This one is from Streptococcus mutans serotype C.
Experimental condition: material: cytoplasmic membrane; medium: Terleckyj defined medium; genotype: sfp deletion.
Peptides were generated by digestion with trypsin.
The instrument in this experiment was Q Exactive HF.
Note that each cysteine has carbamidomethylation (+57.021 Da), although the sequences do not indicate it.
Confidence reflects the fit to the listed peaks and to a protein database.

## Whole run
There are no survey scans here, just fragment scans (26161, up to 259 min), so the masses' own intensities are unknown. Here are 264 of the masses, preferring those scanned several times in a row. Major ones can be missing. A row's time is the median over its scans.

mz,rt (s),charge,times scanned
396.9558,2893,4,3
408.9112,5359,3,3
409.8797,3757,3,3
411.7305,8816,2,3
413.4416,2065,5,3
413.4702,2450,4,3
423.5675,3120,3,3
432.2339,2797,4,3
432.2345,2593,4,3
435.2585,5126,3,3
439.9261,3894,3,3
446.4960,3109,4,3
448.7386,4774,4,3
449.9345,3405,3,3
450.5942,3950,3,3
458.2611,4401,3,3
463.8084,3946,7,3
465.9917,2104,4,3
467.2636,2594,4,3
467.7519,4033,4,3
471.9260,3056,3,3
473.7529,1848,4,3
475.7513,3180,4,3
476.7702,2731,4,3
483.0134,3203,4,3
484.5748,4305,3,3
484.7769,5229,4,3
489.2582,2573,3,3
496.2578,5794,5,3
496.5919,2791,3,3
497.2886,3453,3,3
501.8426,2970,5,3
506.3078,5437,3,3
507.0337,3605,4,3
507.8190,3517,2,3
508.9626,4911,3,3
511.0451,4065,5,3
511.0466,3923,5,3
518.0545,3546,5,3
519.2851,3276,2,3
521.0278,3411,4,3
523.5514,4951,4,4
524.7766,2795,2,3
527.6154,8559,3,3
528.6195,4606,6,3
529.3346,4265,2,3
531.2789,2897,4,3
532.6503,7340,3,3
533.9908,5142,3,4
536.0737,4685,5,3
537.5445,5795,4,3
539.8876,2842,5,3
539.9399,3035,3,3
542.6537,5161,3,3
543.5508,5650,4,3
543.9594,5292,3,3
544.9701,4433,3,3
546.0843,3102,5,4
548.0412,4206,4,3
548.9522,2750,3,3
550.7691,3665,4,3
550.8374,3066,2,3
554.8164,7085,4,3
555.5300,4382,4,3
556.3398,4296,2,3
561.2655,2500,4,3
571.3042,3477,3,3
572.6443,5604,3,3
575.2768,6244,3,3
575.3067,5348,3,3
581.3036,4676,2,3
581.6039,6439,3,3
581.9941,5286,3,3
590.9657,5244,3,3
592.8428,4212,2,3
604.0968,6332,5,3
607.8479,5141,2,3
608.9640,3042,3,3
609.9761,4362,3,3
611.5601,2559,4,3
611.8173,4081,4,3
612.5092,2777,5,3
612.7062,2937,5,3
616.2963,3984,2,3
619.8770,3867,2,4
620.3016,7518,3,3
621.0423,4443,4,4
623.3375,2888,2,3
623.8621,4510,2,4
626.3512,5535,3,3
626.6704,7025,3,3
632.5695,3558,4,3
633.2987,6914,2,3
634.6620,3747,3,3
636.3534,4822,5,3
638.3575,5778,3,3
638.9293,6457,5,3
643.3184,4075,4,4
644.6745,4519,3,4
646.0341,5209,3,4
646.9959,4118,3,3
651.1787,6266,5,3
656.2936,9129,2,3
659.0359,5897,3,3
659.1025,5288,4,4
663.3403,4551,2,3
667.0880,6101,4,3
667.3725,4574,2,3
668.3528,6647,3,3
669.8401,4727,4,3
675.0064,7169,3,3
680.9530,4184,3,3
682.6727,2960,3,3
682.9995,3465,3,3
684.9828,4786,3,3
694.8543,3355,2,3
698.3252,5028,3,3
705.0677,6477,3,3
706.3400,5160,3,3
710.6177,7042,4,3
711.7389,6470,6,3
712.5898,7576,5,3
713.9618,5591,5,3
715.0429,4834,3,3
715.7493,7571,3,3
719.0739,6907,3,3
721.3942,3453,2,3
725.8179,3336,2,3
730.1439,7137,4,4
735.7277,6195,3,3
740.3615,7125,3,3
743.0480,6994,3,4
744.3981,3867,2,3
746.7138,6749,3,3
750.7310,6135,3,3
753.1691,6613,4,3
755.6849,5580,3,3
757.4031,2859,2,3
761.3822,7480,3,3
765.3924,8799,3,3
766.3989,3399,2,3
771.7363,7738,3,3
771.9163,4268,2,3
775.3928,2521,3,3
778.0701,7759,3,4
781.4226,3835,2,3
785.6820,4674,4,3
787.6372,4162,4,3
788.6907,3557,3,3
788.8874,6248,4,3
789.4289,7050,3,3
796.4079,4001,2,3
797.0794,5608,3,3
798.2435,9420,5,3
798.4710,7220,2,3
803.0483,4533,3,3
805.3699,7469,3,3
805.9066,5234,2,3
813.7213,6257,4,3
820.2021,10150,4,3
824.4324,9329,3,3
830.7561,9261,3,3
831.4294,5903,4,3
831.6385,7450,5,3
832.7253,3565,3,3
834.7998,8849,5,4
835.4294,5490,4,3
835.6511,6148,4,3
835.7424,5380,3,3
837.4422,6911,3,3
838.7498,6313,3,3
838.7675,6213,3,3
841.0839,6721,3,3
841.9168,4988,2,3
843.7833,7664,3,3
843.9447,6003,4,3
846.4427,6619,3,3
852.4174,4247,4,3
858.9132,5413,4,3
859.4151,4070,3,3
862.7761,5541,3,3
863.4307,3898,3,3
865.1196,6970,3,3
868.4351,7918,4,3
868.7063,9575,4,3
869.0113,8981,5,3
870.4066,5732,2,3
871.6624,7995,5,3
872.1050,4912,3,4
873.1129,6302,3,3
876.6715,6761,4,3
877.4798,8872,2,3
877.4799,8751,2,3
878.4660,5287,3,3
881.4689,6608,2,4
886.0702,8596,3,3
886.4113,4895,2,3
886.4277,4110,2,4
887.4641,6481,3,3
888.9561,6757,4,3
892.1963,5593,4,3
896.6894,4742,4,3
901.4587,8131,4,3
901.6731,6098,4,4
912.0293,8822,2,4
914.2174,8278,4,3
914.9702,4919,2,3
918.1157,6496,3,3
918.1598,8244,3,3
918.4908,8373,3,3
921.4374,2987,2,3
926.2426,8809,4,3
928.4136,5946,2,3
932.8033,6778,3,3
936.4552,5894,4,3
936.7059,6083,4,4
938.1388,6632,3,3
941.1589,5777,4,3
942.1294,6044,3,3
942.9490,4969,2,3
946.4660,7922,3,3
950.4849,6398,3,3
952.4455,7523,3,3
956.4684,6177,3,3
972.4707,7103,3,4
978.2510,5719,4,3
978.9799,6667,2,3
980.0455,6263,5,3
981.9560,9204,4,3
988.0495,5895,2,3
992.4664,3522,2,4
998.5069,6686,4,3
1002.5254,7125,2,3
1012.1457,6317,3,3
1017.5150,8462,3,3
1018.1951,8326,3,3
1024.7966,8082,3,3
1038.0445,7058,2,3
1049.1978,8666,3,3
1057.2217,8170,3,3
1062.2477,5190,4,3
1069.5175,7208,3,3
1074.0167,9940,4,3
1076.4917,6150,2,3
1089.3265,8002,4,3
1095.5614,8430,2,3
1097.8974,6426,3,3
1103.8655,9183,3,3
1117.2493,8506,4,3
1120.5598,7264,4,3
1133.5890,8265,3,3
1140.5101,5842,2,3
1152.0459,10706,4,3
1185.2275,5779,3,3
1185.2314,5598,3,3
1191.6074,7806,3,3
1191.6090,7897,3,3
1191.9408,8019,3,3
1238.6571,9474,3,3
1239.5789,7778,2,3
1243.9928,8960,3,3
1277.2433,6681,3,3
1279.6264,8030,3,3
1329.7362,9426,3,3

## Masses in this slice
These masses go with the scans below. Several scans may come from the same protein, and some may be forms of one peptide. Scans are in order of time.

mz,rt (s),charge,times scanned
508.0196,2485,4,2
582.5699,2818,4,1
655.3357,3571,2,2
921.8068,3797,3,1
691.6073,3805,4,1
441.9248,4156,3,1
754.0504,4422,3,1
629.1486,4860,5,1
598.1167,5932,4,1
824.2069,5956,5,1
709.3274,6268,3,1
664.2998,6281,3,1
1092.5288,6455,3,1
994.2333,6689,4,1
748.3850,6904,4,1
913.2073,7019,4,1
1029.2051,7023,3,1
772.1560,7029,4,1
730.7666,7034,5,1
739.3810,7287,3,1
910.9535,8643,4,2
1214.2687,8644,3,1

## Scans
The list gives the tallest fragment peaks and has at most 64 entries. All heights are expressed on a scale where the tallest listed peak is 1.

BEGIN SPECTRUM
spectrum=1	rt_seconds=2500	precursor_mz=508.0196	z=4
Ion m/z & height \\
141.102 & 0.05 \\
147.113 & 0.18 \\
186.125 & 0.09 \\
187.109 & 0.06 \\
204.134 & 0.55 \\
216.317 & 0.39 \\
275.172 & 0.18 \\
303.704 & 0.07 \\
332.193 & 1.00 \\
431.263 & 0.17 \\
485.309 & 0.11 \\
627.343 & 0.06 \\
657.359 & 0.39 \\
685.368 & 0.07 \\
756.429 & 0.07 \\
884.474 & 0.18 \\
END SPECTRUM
Peak assignments: y1+ (147.113), y2-H2O+ (186.125), y2-NH3+ (187.109), y2+ (204.134), y3+ (275.172), y4+ (332.193), y5+ (431.263), b5+ (485.309), b7+ (657.359), b13++ (685.368), b8+ (756.429), b9+ (884.474)
First choice: SGLKVGDVQKIEDDNVGAGK
Match confidence: almost certain
Source protein: Serine/threonine-protein kinase StkP (pknB, A0AAX1K050)

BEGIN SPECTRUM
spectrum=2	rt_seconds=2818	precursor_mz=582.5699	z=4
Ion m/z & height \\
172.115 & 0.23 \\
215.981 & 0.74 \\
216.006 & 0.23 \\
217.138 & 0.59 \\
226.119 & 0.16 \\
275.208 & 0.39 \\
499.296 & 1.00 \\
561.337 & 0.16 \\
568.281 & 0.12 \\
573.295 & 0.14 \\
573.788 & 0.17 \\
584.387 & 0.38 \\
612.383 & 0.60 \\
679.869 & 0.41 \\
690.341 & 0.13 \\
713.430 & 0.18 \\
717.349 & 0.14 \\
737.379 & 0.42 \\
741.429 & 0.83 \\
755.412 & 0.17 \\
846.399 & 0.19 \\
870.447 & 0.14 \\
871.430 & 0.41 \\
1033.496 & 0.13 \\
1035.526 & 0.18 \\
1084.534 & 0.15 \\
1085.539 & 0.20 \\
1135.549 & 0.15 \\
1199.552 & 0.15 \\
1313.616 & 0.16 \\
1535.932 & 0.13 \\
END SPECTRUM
Peak assignments: y2+ (275.208), b4+ (499.296), a5+ (584.387), b5+ (612.383), y12++ (679.869), a6+ (713.430), y6-H2O+ (717.349), y13++ (737.379), b6+ (741.429)
First choice: RITQIEIDGSIRPITEDDKK
Match confidence: highly likely
Source protein: P-type Ca(2+) transporter (SMU_723, Q8DV01)

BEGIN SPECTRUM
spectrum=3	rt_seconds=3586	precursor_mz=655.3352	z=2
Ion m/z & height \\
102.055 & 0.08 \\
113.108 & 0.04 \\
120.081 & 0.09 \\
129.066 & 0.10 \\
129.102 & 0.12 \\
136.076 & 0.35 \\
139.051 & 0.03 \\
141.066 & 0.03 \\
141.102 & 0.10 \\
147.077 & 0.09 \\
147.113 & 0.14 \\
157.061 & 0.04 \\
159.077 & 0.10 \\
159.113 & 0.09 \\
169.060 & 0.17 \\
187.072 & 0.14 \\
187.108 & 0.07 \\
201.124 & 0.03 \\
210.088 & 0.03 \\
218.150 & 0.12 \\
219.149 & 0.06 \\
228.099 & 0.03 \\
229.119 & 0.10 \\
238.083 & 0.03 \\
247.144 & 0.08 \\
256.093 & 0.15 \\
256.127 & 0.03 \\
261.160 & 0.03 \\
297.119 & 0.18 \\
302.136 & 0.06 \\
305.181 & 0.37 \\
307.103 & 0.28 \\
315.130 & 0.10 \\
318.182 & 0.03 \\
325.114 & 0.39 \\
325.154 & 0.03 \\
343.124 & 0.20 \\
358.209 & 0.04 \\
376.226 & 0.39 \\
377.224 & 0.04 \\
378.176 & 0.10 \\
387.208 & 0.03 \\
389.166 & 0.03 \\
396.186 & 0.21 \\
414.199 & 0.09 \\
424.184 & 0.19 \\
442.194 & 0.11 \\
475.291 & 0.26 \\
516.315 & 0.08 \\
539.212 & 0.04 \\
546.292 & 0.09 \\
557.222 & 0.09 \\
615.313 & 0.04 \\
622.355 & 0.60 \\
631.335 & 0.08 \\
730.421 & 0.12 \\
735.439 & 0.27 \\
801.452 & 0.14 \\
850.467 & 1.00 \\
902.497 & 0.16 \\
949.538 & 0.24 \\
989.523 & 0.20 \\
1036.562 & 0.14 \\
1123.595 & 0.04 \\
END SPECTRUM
Peak assignments: a1+ (102.055), imm. F (120.081), y1-H2O+ (129.102), y1+ (147.113), a2+ (159.077), internal SV-CO (159.113), b2-H2O+ (169.060), b2+ (187.072), internal SV (187.108), y2-NH3+ (201.124), y2+ (218.150), internal FV-CO (219.149), internal DI (229.119), internal FV (247.144), b3-H2O+ (256.093), internal IF (261.160), internal SVD (302.136), y3+ (305.181), internal FVA (318.182), b4-H2O+ (343.124), y4-H2O+ (358.209), internal SSVD (389.166), b5-H2O+ (442.194), y5+ (475.291), b6-H2O+ (557.222), y6+ (622.355), y7+ (735.439), y8+ (850.467), y9+ (949.538), y10+ (1036.562), y11+ (1123.595)
First choice: EGSSVDIFVASAK
Match confidence: almost certain
Source protein: Serine/threonine-protein kinase StkP (pknB, A0AAX1K050)

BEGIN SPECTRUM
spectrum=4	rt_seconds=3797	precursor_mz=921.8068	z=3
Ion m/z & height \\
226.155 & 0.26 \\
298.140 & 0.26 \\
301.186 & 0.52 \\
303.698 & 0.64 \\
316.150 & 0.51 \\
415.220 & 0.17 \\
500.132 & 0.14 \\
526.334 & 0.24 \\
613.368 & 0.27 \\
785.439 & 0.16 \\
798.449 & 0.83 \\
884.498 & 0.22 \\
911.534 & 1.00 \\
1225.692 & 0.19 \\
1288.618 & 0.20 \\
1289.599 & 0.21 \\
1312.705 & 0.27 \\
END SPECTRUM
Peak assignments: internal PK (226.155), b3-H2O+ (298.140), y3+ (301.186), b3+ (316.150), b4+ (415.220), y5+ (526.334), y6+ (613.368), b7+ (785.439), y8+ (798.449), b8+ (884.498), y9+ (911.534), y13+ (1225.692), b12+ (1288.618), y14+ (1312.705)
First choice: DSIVLKEVSSDDYSGGTVIGQSPKPGK
Match confidence: highly likely
Source protein: Serine/threonine-protein kinase StkP (pknB, A0AAX1K050)

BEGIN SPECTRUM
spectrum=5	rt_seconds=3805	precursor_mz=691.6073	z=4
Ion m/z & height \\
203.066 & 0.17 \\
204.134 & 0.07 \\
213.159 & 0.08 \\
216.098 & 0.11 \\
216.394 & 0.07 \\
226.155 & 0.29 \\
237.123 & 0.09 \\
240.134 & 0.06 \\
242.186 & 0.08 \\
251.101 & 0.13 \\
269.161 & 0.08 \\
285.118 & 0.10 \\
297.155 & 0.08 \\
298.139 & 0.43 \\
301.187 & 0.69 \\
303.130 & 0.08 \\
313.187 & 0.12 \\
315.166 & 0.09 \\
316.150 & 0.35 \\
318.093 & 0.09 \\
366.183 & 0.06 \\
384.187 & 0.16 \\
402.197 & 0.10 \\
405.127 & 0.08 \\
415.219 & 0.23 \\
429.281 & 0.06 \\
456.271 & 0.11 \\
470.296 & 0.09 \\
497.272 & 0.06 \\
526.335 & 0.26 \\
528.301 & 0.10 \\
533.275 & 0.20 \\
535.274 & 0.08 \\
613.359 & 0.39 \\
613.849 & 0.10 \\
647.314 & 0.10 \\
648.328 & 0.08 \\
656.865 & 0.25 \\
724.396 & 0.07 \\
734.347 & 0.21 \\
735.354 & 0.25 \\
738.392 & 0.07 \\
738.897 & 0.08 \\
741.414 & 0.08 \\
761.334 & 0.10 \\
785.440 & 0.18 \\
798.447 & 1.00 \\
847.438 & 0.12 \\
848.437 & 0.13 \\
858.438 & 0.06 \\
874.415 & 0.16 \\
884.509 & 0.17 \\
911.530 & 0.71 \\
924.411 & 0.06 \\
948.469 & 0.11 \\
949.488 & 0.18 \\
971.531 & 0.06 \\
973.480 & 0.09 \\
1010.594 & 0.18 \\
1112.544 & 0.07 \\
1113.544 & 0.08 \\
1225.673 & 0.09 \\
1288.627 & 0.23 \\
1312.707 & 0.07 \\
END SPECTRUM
Same neutral mass as scan 4, in a different charge state and at about the same time. Recurring here: scan 4's b8+, b12+, y3+, y5+, y6+, y8+, y9+ and y14+.
Peak assignments: b2+ (203.066), y2+ (204.134), internal IV (213.159), internal QS (216.098), internal PK (226.155), internal LK (242.186), internal YS (251.101), b3-H2O+ (298.139), y3+ (301.187), internal SGGT (303.130), internal SPK (313.187), internal GGTV (315.166), b3+ (316.150), internal SDD (318.093), internal SSDD (405.127), b4+ (415.219), y4+ (429.281), y9++ (456.271), internal VLKE (470.296), y5+ (526.335), b5+ (528.301), y6+ (613.359), y14++ (656.865), y7-NH3+ (724.396), y15++ (738.392), y15++ isotope (738.897), b7+ (785.440), y8+ (798.447), b8+ (884.509), y9+ (911.530), b9+ (971.531), y10+ (1010.594), b12+ (1288.627), y14+ (1312.707)
First choice: DSIVLKEVSSDDYSGGTVIGQSPKPGK
Match confidence: almost certain
Source protein: Serine/threonine-protein kinase StkP (pknB, A0AAX1K050)

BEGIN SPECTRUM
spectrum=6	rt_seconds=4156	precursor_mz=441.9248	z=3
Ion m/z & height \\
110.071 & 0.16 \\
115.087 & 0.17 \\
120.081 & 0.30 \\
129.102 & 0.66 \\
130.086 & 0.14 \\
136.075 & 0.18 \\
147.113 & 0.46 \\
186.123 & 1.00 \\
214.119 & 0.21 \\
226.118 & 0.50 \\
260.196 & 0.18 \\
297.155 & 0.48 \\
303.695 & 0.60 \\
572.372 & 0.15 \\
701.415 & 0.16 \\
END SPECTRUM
Peak assignments: y1-H2O+ (129.102), y1-NH3+ (130.086), y1+ (147.113), a2+ (186.123), b2+ (214.119), internal PQ (226.118), y2+ (260.196), internal PQA (297.155), y5+ (572.372), y6+ (701.415)
First choice: NVPQALENVVIK
Match confidence: highly likely
Source protein: Serine/threonine-protein kinase StkP (pknB, A0AAX1K050)

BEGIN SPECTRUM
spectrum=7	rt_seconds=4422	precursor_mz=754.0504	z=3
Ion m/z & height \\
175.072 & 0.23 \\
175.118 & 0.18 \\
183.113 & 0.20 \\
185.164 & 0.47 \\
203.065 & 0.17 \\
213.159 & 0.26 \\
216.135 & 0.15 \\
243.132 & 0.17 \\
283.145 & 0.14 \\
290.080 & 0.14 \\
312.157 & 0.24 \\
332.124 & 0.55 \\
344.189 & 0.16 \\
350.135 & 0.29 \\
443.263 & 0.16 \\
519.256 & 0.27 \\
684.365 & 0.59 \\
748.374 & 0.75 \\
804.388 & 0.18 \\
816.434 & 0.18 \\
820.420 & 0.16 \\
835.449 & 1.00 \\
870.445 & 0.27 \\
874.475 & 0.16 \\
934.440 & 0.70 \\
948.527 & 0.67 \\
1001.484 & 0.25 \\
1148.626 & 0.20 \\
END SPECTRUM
Peak assignments: a2+ (175.072), internal VL-CO (185.164), b2+ (203.065), internal VL (213.159), y4-H2O++ (216.135), internal LE (243.132), b3-H2O+ (332.124), b3+ (350.135), precursor-NH3+++ (748.374), y15-NH3++ (816.434), y8+ (835.449), y16++ (874.475), y9+ (948.527)
First choice: DSFYVQDEKTVLSGLESSKK
Match confidence: highly likely
Source protein: P-type Ca(2+) transporter (SMU_723, Q8DV01)

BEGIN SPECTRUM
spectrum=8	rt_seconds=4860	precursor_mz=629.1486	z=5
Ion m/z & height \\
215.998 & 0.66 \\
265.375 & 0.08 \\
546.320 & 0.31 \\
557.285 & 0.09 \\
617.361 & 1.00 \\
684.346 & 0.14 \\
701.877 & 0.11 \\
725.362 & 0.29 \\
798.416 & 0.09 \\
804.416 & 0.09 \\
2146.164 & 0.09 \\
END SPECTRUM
Peak assignments: y5+ (546.320), y6+ (617.361), b13++ (701.877)
First choice: KLVFSDASDTKPLPKLEQAAANSLAAQSLK
Match confidence: about even
Source protein: Serine/threonine-protein kinase StkP (pknB, A0AAX1K050), if the peptide is right

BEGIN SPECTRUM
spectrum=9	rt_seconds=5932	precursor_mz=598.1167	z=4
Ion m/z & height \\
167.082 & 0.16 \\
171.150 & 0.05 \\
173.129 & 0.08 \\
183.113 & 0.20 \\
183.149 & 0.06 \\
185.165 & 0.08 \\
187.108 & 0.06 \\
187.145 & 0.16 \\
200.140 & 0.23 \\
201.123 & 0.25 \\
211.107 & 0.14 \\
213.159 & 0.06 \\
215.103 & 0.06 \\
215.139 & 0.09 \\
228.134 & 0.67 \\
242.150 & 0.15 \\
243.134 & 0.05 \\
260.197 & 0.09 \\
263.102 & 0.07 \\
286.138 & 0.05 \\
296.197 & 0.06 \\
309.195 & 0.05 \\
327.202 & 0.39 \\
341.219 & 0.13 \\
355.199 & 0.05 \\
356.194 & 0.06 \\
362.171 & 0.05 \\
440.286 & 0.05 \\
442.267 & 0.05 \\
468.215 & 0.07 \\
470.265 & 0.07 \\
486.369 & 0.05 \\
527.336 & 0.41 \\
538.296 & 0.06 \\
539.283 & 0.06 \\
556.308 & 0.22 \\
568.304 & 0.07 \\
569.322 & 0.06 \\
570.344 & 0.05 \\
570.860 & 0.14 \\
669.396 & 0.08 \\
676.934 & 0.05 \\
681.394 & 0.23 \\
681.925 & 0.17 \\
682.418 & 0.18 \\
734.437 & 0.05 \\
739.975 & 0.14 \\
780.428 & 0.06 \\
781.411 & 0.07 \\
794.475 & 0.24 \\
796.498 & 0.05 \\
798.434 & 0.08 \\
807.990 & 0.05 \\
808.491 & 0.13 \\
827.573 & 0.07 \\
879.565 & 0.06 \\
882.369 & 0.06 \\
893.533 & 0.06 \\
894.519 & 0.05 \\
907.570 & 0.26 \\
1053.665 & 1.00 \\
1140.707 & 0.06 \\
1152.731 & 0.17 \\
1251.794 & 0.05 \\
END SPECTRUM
Peak assignments: none made
First choice: no confident match

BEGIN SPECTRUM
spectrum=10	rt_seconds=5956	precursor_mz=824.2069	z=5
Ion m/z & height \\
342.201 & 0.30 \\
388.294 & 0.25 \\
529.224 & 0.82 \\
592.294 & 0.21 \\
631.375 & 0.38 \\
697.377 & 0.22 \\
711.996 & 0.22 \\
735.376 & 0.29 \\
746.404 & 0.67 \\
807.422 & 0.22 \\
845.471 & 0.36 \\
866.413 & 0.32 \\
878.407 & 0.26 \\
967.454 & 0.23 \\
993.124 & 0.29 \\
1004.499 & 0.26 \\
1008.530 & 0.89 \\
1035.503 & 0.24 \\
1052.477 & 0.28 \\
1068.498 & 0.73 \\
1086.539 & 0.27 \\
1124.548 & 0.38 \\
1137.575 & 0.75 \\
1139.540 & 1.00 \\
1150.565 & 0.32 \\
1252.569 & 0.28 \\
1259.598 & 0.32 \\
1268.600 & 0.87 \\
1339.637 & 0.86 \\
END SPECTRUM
Peak assignments: y3+ (388.294), y6+ (631.375), y7+ (746.404), y8+ (845.471), y9+ (1008.530), b30+++ (1124.548), y10+ (1137.575), b23++ (1259.598), y11+ (1268.600), y12+ (1339.637)
First choice: AM(+15.99)AELNHPNIVAIRDIGEEDGQQFLAMEYVDGADLKK
Match confidence: highly likely
Source protein: Serine/threonine-protein kinase StkP (pknB, A0AAX1K050)

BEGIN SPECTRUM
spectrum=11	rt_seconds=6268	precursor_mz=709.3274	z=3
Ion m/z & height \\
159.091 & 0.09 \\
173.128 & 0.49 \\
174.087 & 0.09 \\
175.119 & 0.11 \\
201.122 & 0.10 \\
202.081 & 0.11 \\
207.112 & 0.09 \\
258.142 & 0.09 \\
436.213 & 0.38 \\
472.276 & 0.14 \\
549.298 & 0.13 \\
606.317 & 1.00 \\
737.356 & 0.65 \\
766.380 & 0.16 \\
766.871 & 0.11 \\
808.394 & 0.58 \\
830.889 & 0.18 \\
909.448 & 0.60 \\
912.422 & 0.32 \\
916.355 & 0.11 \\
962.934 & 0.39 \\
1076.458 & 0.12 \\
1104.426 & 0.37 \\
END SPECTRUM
Peak assignments: internal IS-CO (173.128), a2+ (174.087), y1+ (175.119), internal IS (201.122), b2+ (202.081), internal AVS (258.142), y4+ (436.213), y5+ (549.298), y6+ (606.317), y7+ (737.356), y15++ (766.380), y8+ (808.394), y16++ (830.889), y9+ (909.448), y17++ (912.422), b8+ (916.355), y18++ (962.934), b10+ (1104.426)
First choice: NSTYEEAVSTLTAMGISSSR with a sodium ion in place of a proton (+21.982 Da) (unlocalised)
Match confidence: highly likely
Source protein: Serine/threonine-protein kinase StkP (pknB, A0AAX1K050)

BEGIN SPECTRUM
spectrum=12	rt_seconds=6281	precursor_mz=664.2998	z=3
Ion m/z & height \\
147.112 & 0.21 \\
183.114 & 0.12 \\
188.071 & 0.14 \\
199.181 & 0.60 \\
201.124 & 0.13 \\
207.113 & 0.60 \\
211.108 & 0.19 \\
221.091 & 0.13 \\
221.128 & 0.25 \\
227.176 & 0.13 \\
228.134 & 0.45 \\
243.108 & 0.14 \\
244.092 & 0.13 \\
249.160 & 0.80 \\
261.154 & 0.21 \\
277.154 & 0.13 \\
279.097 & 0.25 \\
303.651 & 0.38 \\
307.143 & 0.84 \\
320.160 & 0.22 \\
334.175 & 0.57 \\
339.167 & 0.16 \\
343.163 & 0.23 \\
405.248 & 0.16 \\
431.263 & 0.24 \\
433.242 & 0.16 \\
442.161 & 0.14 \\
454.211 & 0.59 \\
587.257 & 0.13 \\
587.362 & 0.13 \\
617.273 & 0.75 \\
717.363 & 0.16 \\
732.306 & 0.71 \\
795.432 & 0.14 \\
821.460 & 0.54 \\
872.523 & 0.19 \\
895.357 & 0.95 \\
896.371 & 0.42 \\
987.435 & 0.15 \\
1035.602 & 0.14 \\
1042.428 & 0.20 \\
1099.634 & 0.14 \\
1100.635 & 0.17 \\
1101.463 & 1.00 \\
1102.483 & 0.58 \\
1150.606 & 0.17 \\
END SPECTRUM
Peak assignments: y1+ (147.112), a2+ (249.160), b2+ (277.154), y2+ (307.143), internal YGV (320.160), b3+ (334.175), a4+ (405.248), b4+ (433.242), internal YDY (442.161), y3+ (454.211), y4+ (617.273), y5+ (732.306), y6+ (895.357), y7+ (1042.428)
First choice: IYGVVGSGDTFYDYFCK
Match confidence: almost certain
Source protein: Flavodoxin (IGS65_001860, A0AAX1K3W4)

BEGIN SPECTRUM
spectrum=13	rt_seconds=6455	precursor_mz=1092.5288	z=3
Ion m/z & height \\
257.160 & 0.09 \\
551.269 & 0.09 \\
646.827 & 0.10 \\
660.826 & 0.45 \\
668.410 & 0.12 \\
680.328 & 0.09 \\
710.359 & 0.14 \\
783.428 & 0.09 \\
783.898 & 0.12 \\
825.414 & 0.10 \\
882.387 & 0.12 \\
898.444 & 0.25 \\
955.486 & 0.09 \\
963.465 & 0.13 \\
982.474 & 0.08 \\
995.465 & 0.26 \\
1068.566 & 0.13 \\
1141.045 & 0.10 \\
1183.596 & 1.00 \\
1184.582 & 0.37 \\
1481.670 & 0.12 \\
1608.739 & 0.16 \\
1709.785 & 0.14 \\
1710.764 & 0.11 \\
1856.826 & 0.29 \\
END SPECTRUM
Peak assignments: y2-H2O+ (257.160), b12++ (660.826), b6+ (668.410), y5+ (680.328), b13++ (710.359), b7+ (783.428), b14++ (783.898), b15-H2O++ (825.414), y7+ (882.387), b17++ (898.444), b9+ (955.486), y8+ (995.465), b10+ (1068.566), b21++ (1141.045), b11+ (1183.596), y14+ (1608.739), y15+ (1709.785), y16+ (1856.826)
First choice: RLGIIDDDGIDHVFTGAELNELSDEEFQK
Match confidence: highly likely
Source protein: P-type Ca(2+) transporter (SMU_723, Q8DV01)

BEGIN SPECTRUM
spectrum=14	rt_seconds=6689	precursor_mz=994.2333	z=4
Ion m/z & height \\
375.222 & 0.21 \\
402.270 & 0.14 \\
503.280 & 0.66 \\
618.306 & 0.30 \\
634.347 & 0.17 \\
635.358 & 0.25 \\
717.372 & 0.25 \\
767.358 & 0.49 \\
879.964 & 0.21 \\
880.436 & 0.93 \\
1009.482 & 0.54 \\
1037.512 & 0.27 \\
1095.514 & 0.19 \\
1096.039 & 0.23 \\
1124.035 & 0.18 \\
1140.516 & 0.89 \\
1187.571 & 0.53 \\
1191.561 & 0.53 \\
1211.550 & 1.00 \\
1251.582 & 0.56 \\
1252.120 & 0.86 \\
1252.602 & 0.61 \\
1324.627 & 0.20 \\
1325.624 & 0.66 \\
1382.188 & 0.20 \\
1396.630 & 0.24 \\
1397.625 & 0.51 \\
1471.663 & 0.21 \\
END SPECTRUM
Peak assignments: y3+ (375.222), y5+ (503.280), y6+ (618.306), y7+ (717.372), b16++ (879.964), y8+ (880.436), y9+ (1009.482), b19++ (1037.512), y10+ (1140.516), b22++ (1187.571), y11+ (1211.550), y12+ (1324.627), y12+ isotope (1325.624)
First choice: AMAELNHPNIVAIRDIGEEDGQQFLAMEYVDGADLK picked at isotope +1
Match confidence: more likely than not
Next best: AMAELNHPNIVAIRDIGEEDGQQ(+0.98)FLAMEYVDGADLK - less likely; AMAELNHPN(+0.98)IVAIRDIGEEDGQQFLAMEYVDGADLK - less likely
Source protein: Serine/threonine-protein kinase StkP (pknB, A0AAX1K050)

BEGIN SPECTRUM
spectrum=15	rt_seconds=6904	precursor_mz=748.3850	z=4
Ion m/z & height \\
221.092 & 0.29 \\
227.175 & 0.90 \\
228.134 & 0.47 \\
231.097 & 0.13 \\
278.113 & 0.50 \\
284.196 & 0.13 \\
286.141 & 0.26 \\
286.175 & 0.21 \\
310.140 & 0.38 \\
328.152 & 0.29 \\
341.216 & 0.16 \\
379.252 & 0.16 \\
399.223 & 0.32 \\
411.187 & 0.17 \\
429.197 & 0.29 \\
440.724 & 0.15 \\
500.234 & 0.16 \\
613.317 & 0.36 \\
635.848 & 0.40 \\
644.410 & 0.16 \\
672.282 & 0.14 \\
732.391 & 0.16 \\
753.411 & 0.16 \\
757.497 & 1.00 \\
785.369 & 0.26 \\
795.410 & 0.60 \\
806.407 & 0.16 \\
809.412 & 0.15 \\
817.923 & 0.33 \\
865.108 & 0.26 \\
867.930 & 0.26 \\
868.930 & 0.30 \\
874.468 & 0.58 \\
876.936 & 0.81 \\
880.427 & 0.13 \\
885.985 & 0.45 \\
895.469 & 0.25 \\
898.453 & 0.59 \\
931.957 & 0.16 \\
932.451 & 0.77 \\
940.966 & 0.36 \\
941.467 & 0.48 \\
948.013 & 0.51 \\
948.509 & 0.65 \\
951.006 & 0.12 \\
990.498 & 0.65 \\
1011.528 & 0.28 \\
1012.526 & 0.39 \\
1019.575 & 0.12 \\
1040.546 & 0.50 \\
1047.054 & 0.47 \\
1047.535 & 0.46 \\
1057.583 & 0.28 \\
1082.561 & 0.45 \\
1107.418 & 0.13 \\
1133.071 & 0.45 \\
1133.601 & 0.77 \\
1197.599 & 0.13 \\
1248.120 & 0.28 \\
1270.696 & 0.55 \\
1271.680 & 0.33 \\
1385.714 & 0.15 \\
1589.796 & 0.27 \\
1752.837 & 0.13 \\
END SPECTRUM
Peak assignments: internal YG (221.092), b2+ (227.175), internal VQ (228.134), internal TE (231.097), b3+ (284.196), internal IGD (286.141), internal TAL (286.175), internal PTE-H2O (310.140), internal PTE (328.152), internal LVQ (341.216), y6++ (379.252), b4+ (399.223), internal PTET (429.197), internal PTETA (500.234), internal PTETAL (613.317), y10++ (635.848), y5+ (644.410), y6+ (757.497), y13++ (795.410), b8-H2O+ (809.412), y14-H2O++ (867.930), y14++ (876.936), b9-H2O+ (880.427), b9+ (898.453), y15-H2O++ (931.957), y15-NH3++ (932.451), y15++ (940.966), y15++ isotope (941.467), y16++ (990.498), b10+ (1011.528), y8+ (1019.575), y17++ (1047.054), y18++ (1082.561), y19++ (1133.071), y20++ (1197.599), y21++ (1248.120), y10+ (1270.696), y11+ (1385.714), y13+ (1589.796), y14+ (1752.837)
First choice: LIGDPTETALVQYGFDHNFDIREVLK
Match confidence: almost certain
Source protein: P-type Ca(2+) transporter (SMU_723, Q8DV01)

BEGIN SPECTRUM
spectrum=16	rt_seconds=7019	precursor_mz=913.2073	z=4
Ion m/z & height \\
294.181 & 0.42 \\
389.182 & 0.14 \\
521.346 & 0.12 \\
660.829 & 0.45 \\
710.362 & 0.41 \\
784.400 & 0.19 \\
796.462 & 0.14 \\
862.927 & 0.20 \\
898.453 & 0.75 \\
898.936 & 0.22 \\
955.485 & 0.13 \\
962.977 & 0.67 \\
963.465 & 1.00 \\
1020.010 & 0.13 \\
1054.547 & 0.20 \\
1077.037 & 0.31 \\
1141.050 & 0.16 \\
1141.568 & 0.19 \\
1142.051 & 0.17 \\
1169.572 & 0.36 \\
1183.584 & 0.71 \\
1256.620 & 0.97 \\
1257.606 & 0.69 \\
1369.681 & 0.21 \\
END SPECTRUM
Compared with scan 13, the neutral mass is about 374.24 Da heavier. The peaks in common include that scan's b9+, b11+, b12++, b13++ and b21++. Moved by the same mass: scan 13's y5+ to 1054.547 (y8+ here), y7+ to 1256.620 (y10+ here), y8+ to 1369.681 (y11+ here).
Peak assignments: y2+ (294.181), y4+ (521.346), b12++ (660.829), b13++ (710.362), y6+ (796.462), b16++ (862.927), b8+ (898.453), b9+ (955.485), b18++ (962.977), y16++ (963.465), y8+ (1054.547), b21++ (1141.050), y9+ (1169.572), b11+ (1183.584), y10+ (1256.620), y11+ (1369.681)
First choice: RLGIIDDDGIDHVFTGAELNELSDEEFQKVFK
Match confidence: highly likely
Source protein: P-type Ca(2+) transporter (SMU_723, Q8DV01)

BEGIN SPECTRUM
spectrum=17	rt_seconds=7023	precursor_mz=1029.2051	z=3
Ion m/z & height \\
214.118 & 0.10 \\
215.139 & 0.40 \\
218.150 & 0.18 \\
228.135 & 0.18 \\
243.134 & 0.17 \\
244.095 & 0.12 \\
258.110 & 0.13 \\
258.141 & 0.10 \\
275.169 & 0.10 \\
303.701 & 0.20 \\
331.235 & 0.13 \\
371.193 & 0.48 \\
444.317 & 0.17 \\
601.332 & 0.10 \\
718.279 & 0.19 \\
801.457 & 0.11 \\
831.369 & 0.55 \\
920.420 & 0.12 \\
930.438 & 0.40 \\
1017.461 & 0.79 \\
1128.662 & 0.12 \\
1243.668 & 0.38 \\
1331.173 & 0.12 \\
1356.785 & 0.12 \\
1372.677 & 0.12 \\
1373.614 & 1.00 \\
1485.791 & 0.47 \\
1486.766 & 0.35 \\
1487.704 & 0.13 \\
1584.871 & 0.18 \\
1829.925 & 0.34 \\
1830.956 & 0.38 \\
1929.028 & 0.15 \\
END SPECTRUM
Peak assignments: y2+ (218.150), b2+ (228.135), y3+ (331.235), y4+ (444.317), y10+ (1128.662), y11+ (1243.668), y12+ (1356.785), y25-NH3++ (1372.677), y13+ (1485.791), y14+ (1584.871), y17+ (1929.028)
First choice: NIPTSSSEEIVVNMVEIDDKDNVLLLAK
Match confidence: highly likely
Source protein: Bifunctional protein PyrR (pyrR, Q8DUP7)

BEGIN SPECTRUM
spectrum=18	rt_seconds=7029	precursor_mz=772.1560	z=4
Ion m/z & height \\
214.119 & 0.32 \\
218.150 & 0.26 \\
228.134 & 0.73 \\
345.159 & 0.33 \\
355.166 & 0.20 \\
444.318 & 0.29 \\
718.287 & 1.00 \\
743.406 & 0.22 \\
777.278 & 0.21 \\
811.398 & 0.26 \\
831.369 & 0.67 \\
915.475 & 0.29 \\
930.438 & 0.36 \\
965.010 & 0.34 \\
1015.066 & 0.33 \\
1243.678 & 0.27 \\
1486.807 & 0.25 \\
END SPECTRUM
Same neutral mass as scan 17, at another charge and at about the same time. The peaks in common include scan 17's b2+, y2+, y4+ and y11+.
Peak assignments: y2+ (218.150), b2+ (228.134), internal VNM (345.159), y4+ (444.318), y13++ (743.406), y16++ (915.475), y17++ (965.010), y11+ (1243.678)
First choice: NIPTSSSEEIVVNMVEIDDKDNVLLLAK
Match confidence: highly likely
Source protein: Bifunctional protein PyrR (pyrR, Q8DUP7)

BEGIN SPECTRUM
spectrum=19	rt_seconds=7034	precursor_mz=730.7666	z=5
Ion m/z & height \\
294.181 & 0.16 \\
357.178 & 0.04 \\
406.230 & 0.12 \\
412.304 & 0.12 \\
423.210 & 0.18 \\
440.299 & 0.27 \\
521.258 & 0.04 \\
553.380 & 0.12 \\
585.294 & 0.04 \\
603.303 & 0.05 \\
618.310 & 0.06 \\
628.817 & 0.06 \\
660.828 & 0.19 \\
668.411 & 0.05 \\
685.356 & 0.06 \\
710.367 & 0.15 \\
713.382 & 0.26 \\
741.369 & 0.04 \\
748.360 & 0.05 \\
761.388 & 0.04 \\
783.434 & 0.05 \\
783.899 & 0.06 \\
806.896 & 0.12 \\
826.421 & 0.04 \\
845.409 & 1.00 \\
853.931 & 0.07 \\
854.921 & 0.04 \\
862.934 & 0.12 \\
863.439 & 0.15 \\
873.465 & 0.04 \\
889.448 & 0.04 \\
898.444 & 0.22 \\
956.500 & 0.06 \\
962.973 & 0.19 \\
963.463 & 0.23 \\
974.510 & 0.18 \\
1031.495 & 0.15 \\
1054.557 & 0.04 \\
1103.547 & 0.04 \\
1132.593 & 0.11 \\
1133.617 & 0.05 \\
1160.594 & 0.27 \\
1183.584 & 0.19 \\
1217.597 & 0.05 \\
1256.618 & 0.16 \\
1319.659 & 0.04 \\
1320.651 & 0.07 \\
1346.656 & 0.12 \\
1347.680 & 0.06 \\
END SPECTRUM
Same neutral mass as scan 16, in a different charge state and at about the same time. The peaks in common include scan 16's b12++, b13++, b16++, b18++, y2+, y8+, y10+ and y16++.
Peak assignments: y2+ (294.181), internal ELN (357.178), a4+ (412.304), b4+ (440.299), b5+ (553.380), y9++ (585.294), y10++ (628.817), b12++ (660.828), b6+ (668.411), y11++ (685.356), b13++ (710.367), y12-NH3++ (741.369), b7+ (783.434), b14++ (783.899), y13++ (806.896), b16-H2O++ (853.931), y14-NH3++ (854.921), b16++ (862.934), y14++ (863.439), b17-H2O++ (889.448), b17++ (898.444), b18++ (962.973), y16++ (963.463), y8+ (1054.557), b11+ (1183.584), y10+ (1256.618), b12+ (1320.651)
First choice: RLGIIDDDGIDHVFTGAELNELSDEEFQKVFK
Match confidence: almost certain
Source protein: P-type Ca(2+) transporter (SMU_723, Q8DV01)

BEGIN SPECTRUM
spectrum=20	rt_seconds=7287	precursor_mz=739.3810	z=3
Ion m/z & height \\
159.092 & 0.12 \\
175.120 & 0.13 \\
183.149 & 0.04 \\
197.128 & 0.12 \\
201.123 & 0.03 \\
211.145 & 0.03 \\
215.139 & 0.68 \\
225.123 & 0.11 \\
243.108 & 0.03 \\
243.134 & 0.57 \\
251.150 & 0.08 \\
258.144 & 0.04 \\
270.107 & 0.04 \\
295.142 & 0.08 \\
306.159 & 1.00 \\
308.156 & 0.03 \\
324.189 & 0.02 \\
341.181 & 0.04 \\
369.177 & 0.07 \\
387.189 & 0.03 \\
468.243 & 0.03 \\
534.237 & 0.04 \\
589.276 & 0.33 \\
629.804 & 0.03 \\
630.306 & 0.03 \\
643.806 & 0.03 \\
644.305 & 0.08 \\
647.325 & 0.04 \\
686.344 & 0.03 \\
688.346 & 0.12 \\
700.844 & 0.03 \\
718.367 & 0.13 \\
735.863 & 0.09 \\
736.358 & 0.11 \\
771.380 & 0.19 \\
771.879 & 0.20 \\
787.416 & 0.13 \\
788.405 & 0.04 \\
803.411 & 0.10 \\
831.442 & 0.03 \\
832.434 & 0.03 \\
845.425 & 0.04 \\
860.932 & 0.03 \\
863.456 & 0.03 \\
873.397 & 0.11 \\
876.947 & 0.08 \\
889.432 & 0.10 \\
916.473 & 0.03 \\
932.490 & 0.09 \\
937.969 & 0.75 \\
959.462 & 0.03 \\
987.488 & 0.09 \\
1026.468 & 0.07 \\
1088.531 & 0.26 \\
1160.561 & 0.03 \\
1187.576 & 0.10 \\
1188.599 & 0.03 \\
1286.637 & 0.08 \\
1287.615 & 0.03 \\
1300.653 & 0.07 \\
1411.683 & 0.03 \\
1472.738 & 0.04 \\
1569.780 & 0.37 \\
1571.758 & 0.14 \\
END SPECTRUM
Peak assignments: y1+ (175.120), internal VP (197.128), a2+ (215.139), b2-H2O+ (225.123), b2+ (243.134), internal PGD (270.107), y5++ (295.142), y2+ (306.159), b3-H2O+ (324.189), internal VPGD (369.177), internal PGDVV (468.243), y5+ (589.276), y6+ (688.346), y7+ (787.416), y15++ (803.411), y16++ (860.932), y17++ (889.432), y18++ (937.969), y9+ (959.462)
First choice: ELVPGDVVLLEAGDVVPADMR with a sodium ion in place of a proton (+21.982 Da) (unlocalised)
Match confidence: highly likely
Source protein: P-type Ca(2+) transporter (SMU_723, Q8DV01)

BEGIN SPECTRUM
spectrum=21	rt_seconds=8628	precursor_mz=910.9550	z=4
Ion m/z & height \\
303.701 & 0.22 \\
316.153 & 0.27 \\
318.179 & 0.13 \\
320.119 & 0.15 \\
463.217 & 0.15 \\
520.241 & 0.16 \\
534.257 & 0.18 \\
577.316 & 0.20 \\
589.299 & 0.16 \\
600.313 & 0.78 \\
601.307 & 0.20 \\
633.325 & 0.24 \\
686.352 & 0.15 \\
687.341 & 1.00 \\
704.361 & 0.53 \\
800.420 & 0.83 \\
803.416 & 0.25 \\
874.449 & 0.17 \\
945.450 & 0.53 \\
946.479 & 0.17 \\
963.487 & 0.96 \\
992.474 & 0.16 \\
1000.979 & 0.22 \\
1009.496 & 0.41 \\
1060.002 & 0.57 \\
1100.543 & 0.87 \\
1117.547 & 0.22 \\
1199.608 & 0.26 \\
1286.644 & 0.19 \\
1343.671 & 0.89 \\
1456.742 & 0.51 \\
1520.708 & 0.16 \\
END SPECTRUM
Peak assignments: b3+ (316.153), internal FGI (318.179), b4+ (463.217), b5+ (520.241), y5+ (600.313), b6+ (633.325), b7-H2O+ (686.352), y6+ (687.341), b7+ (704.361), y7+ (800.420), b8+ (803.416), y17++ (945.450), y8-NH3+ (946.479), y8+ (963.487), y18-NH3++ (1000.979), y18++ (1009.496), y19++ (1060.002), y9+ (1100.543), y10+ (1199.608), y11+ (1286.644), y12+ (1343.671), y13+ (1456.742)
First choice: VTDFGIAVAFAETSLTQTNSMLGSVHYLSPEQAR
Match confidence: almost certain
Source protein: Serine/threonine-protein kinase StkP (pknB, A0AAX1K050)

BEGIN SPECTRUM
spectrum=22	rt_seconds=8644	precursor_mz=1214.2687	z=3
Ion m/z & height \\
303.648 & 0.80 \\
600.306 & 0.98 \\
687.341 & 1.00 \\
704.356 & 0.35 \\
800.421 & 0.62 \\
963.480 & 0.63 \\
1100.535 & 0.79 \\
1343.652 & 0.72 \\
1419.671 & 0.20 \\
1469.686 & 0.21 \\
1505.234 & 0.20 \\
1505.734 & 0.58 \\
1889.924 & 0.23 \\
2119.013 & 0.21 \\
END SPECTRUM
The same neutral mass as scan 21, in a different charge state and at about the same time. Recurring here: that scan's b7+, y5+, y6+, y7+, y8+, y9+ and y12+.
Peak assignments: y5+ (600.306), y6+ (687.341), b7+ (704.356), y7+ (800.421), y8+ (963.480), y9+ (1100.535), y12+ (1343.652), y26++ (1419.671), y17+ (1889.924), y19+ (2119.013)
First choice: VTDFGIAVAFAETSLTQTNSMLGSVHYLSPEQAR
Match confidence: highly likely
Source protein: Serine/threonine-protein kinase StkP (pknB, A0AAX1K050)

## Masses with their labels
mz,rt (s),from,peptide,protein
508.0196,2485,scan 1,SGLKVGDVQKIEDDNVGAGK,pknB
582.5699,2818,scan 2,RITQIEIDGSIRPITEDDKK,P-type Ca(2+) transporter (Q8DV01)
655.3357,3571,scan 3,EGSSVDIFVASAK,pknB
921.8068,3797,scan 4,DSIVLKEVSSDDYSGGTVIGQSPKPGK,pknB
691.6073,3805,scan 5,DSIVLKEVSSDDYSGGTVIGQSPKPGK,pknB
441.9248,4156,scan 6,NVPQALENVVIK,pknB
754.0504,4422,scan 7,DSFYVQDEKTVLSGLESSKK,P-type Ca(2+) transporter (Q8DV01)
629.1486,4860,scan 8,KLVFSDASDTKPLPKLEQAAANSLAAQSLK (uncertain),"pknB, if the peptide is right"
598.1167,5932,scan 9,unknown,-
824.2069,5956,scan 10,AM(+15.99)AELNHPNIVAIRDIGEEDGQQFLAMEYVDGADLKK,pknB
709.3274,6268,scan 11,NSTYEEAVSTLTAMGISSSR with a sodium ion in place of a proton (+21.982 Da) (unlocalised),pknB
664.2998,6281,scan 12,IYGVVGSGDTFYDYFCK,Flavodoxin (A0AAX1K3W4)
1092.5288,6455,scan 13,RLGIIDDDGIDHVFTGAELNELSDEEFQK,P-type Ca(2+) transporter (Q8DV01)
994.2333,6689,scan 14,AMAELNHPNIVAIRDIGEEDGQQFLAMEYVDGADLK picked at isotope +1 (uncertain),pknB
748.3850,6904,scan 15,LIGDPTETALVQYGFDHNFDIREVLK,P-type Ca(2+) transporter (Q8DV01)
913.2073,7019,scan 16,RLGIIDDDGIDHVFTGAELNELSDEEFQKVFK,P-type Ca(2+) transporter (Q8DV01)
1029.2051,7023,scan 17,NIPTSSSEEIVVNMVEIDDKDNVLLLAK,pyrR
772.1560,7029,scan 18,NIPTSSSEEIVVNMVEIDDKDNVLLLAK,pyrR
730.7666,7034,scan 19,RLGIIDDDGIDHVFTGAELNELSDEEFQKVFK,P-type Ca(2+) transporter (Q8DV01)
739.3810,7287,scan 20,ELVPGDVVLLEAGDVVPADMR + a sodium ion in place of a proton (+21.982 Da) (site open),P-type Ca(2+) transporter (Q8DV01)
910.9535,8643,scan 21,VTDFGIAVAFAETSLTQTNSMLGSVHYLSPEQAR,pknB
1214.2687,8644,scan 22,VTDFGIAVAFAETSLTQTNSMLGSVHYLSPEQAR,pknB

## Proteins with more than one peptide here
- Scans 1, 3, 4, 5, 6, 10, 11, 14, 21 and 22: 8 peptides of Serine/threonine-protein kinase StkP (pknB, A0AAX1K050). These scans cover residues 64-100, 152-185, 238-249, 390-409, 423-435, 463-489 and 513-532 of its 616 residues. Scan 8 may belong here too.
- Scans 2, 7, 13, 15, 16, 19 and 20: 6 peptides of P-type Ca(2+) transporter (SMU_723, Q8DV01). These scans cover residues 8-27, 140-160, 388-413, 455-474 and 560-591 of its 893 residues.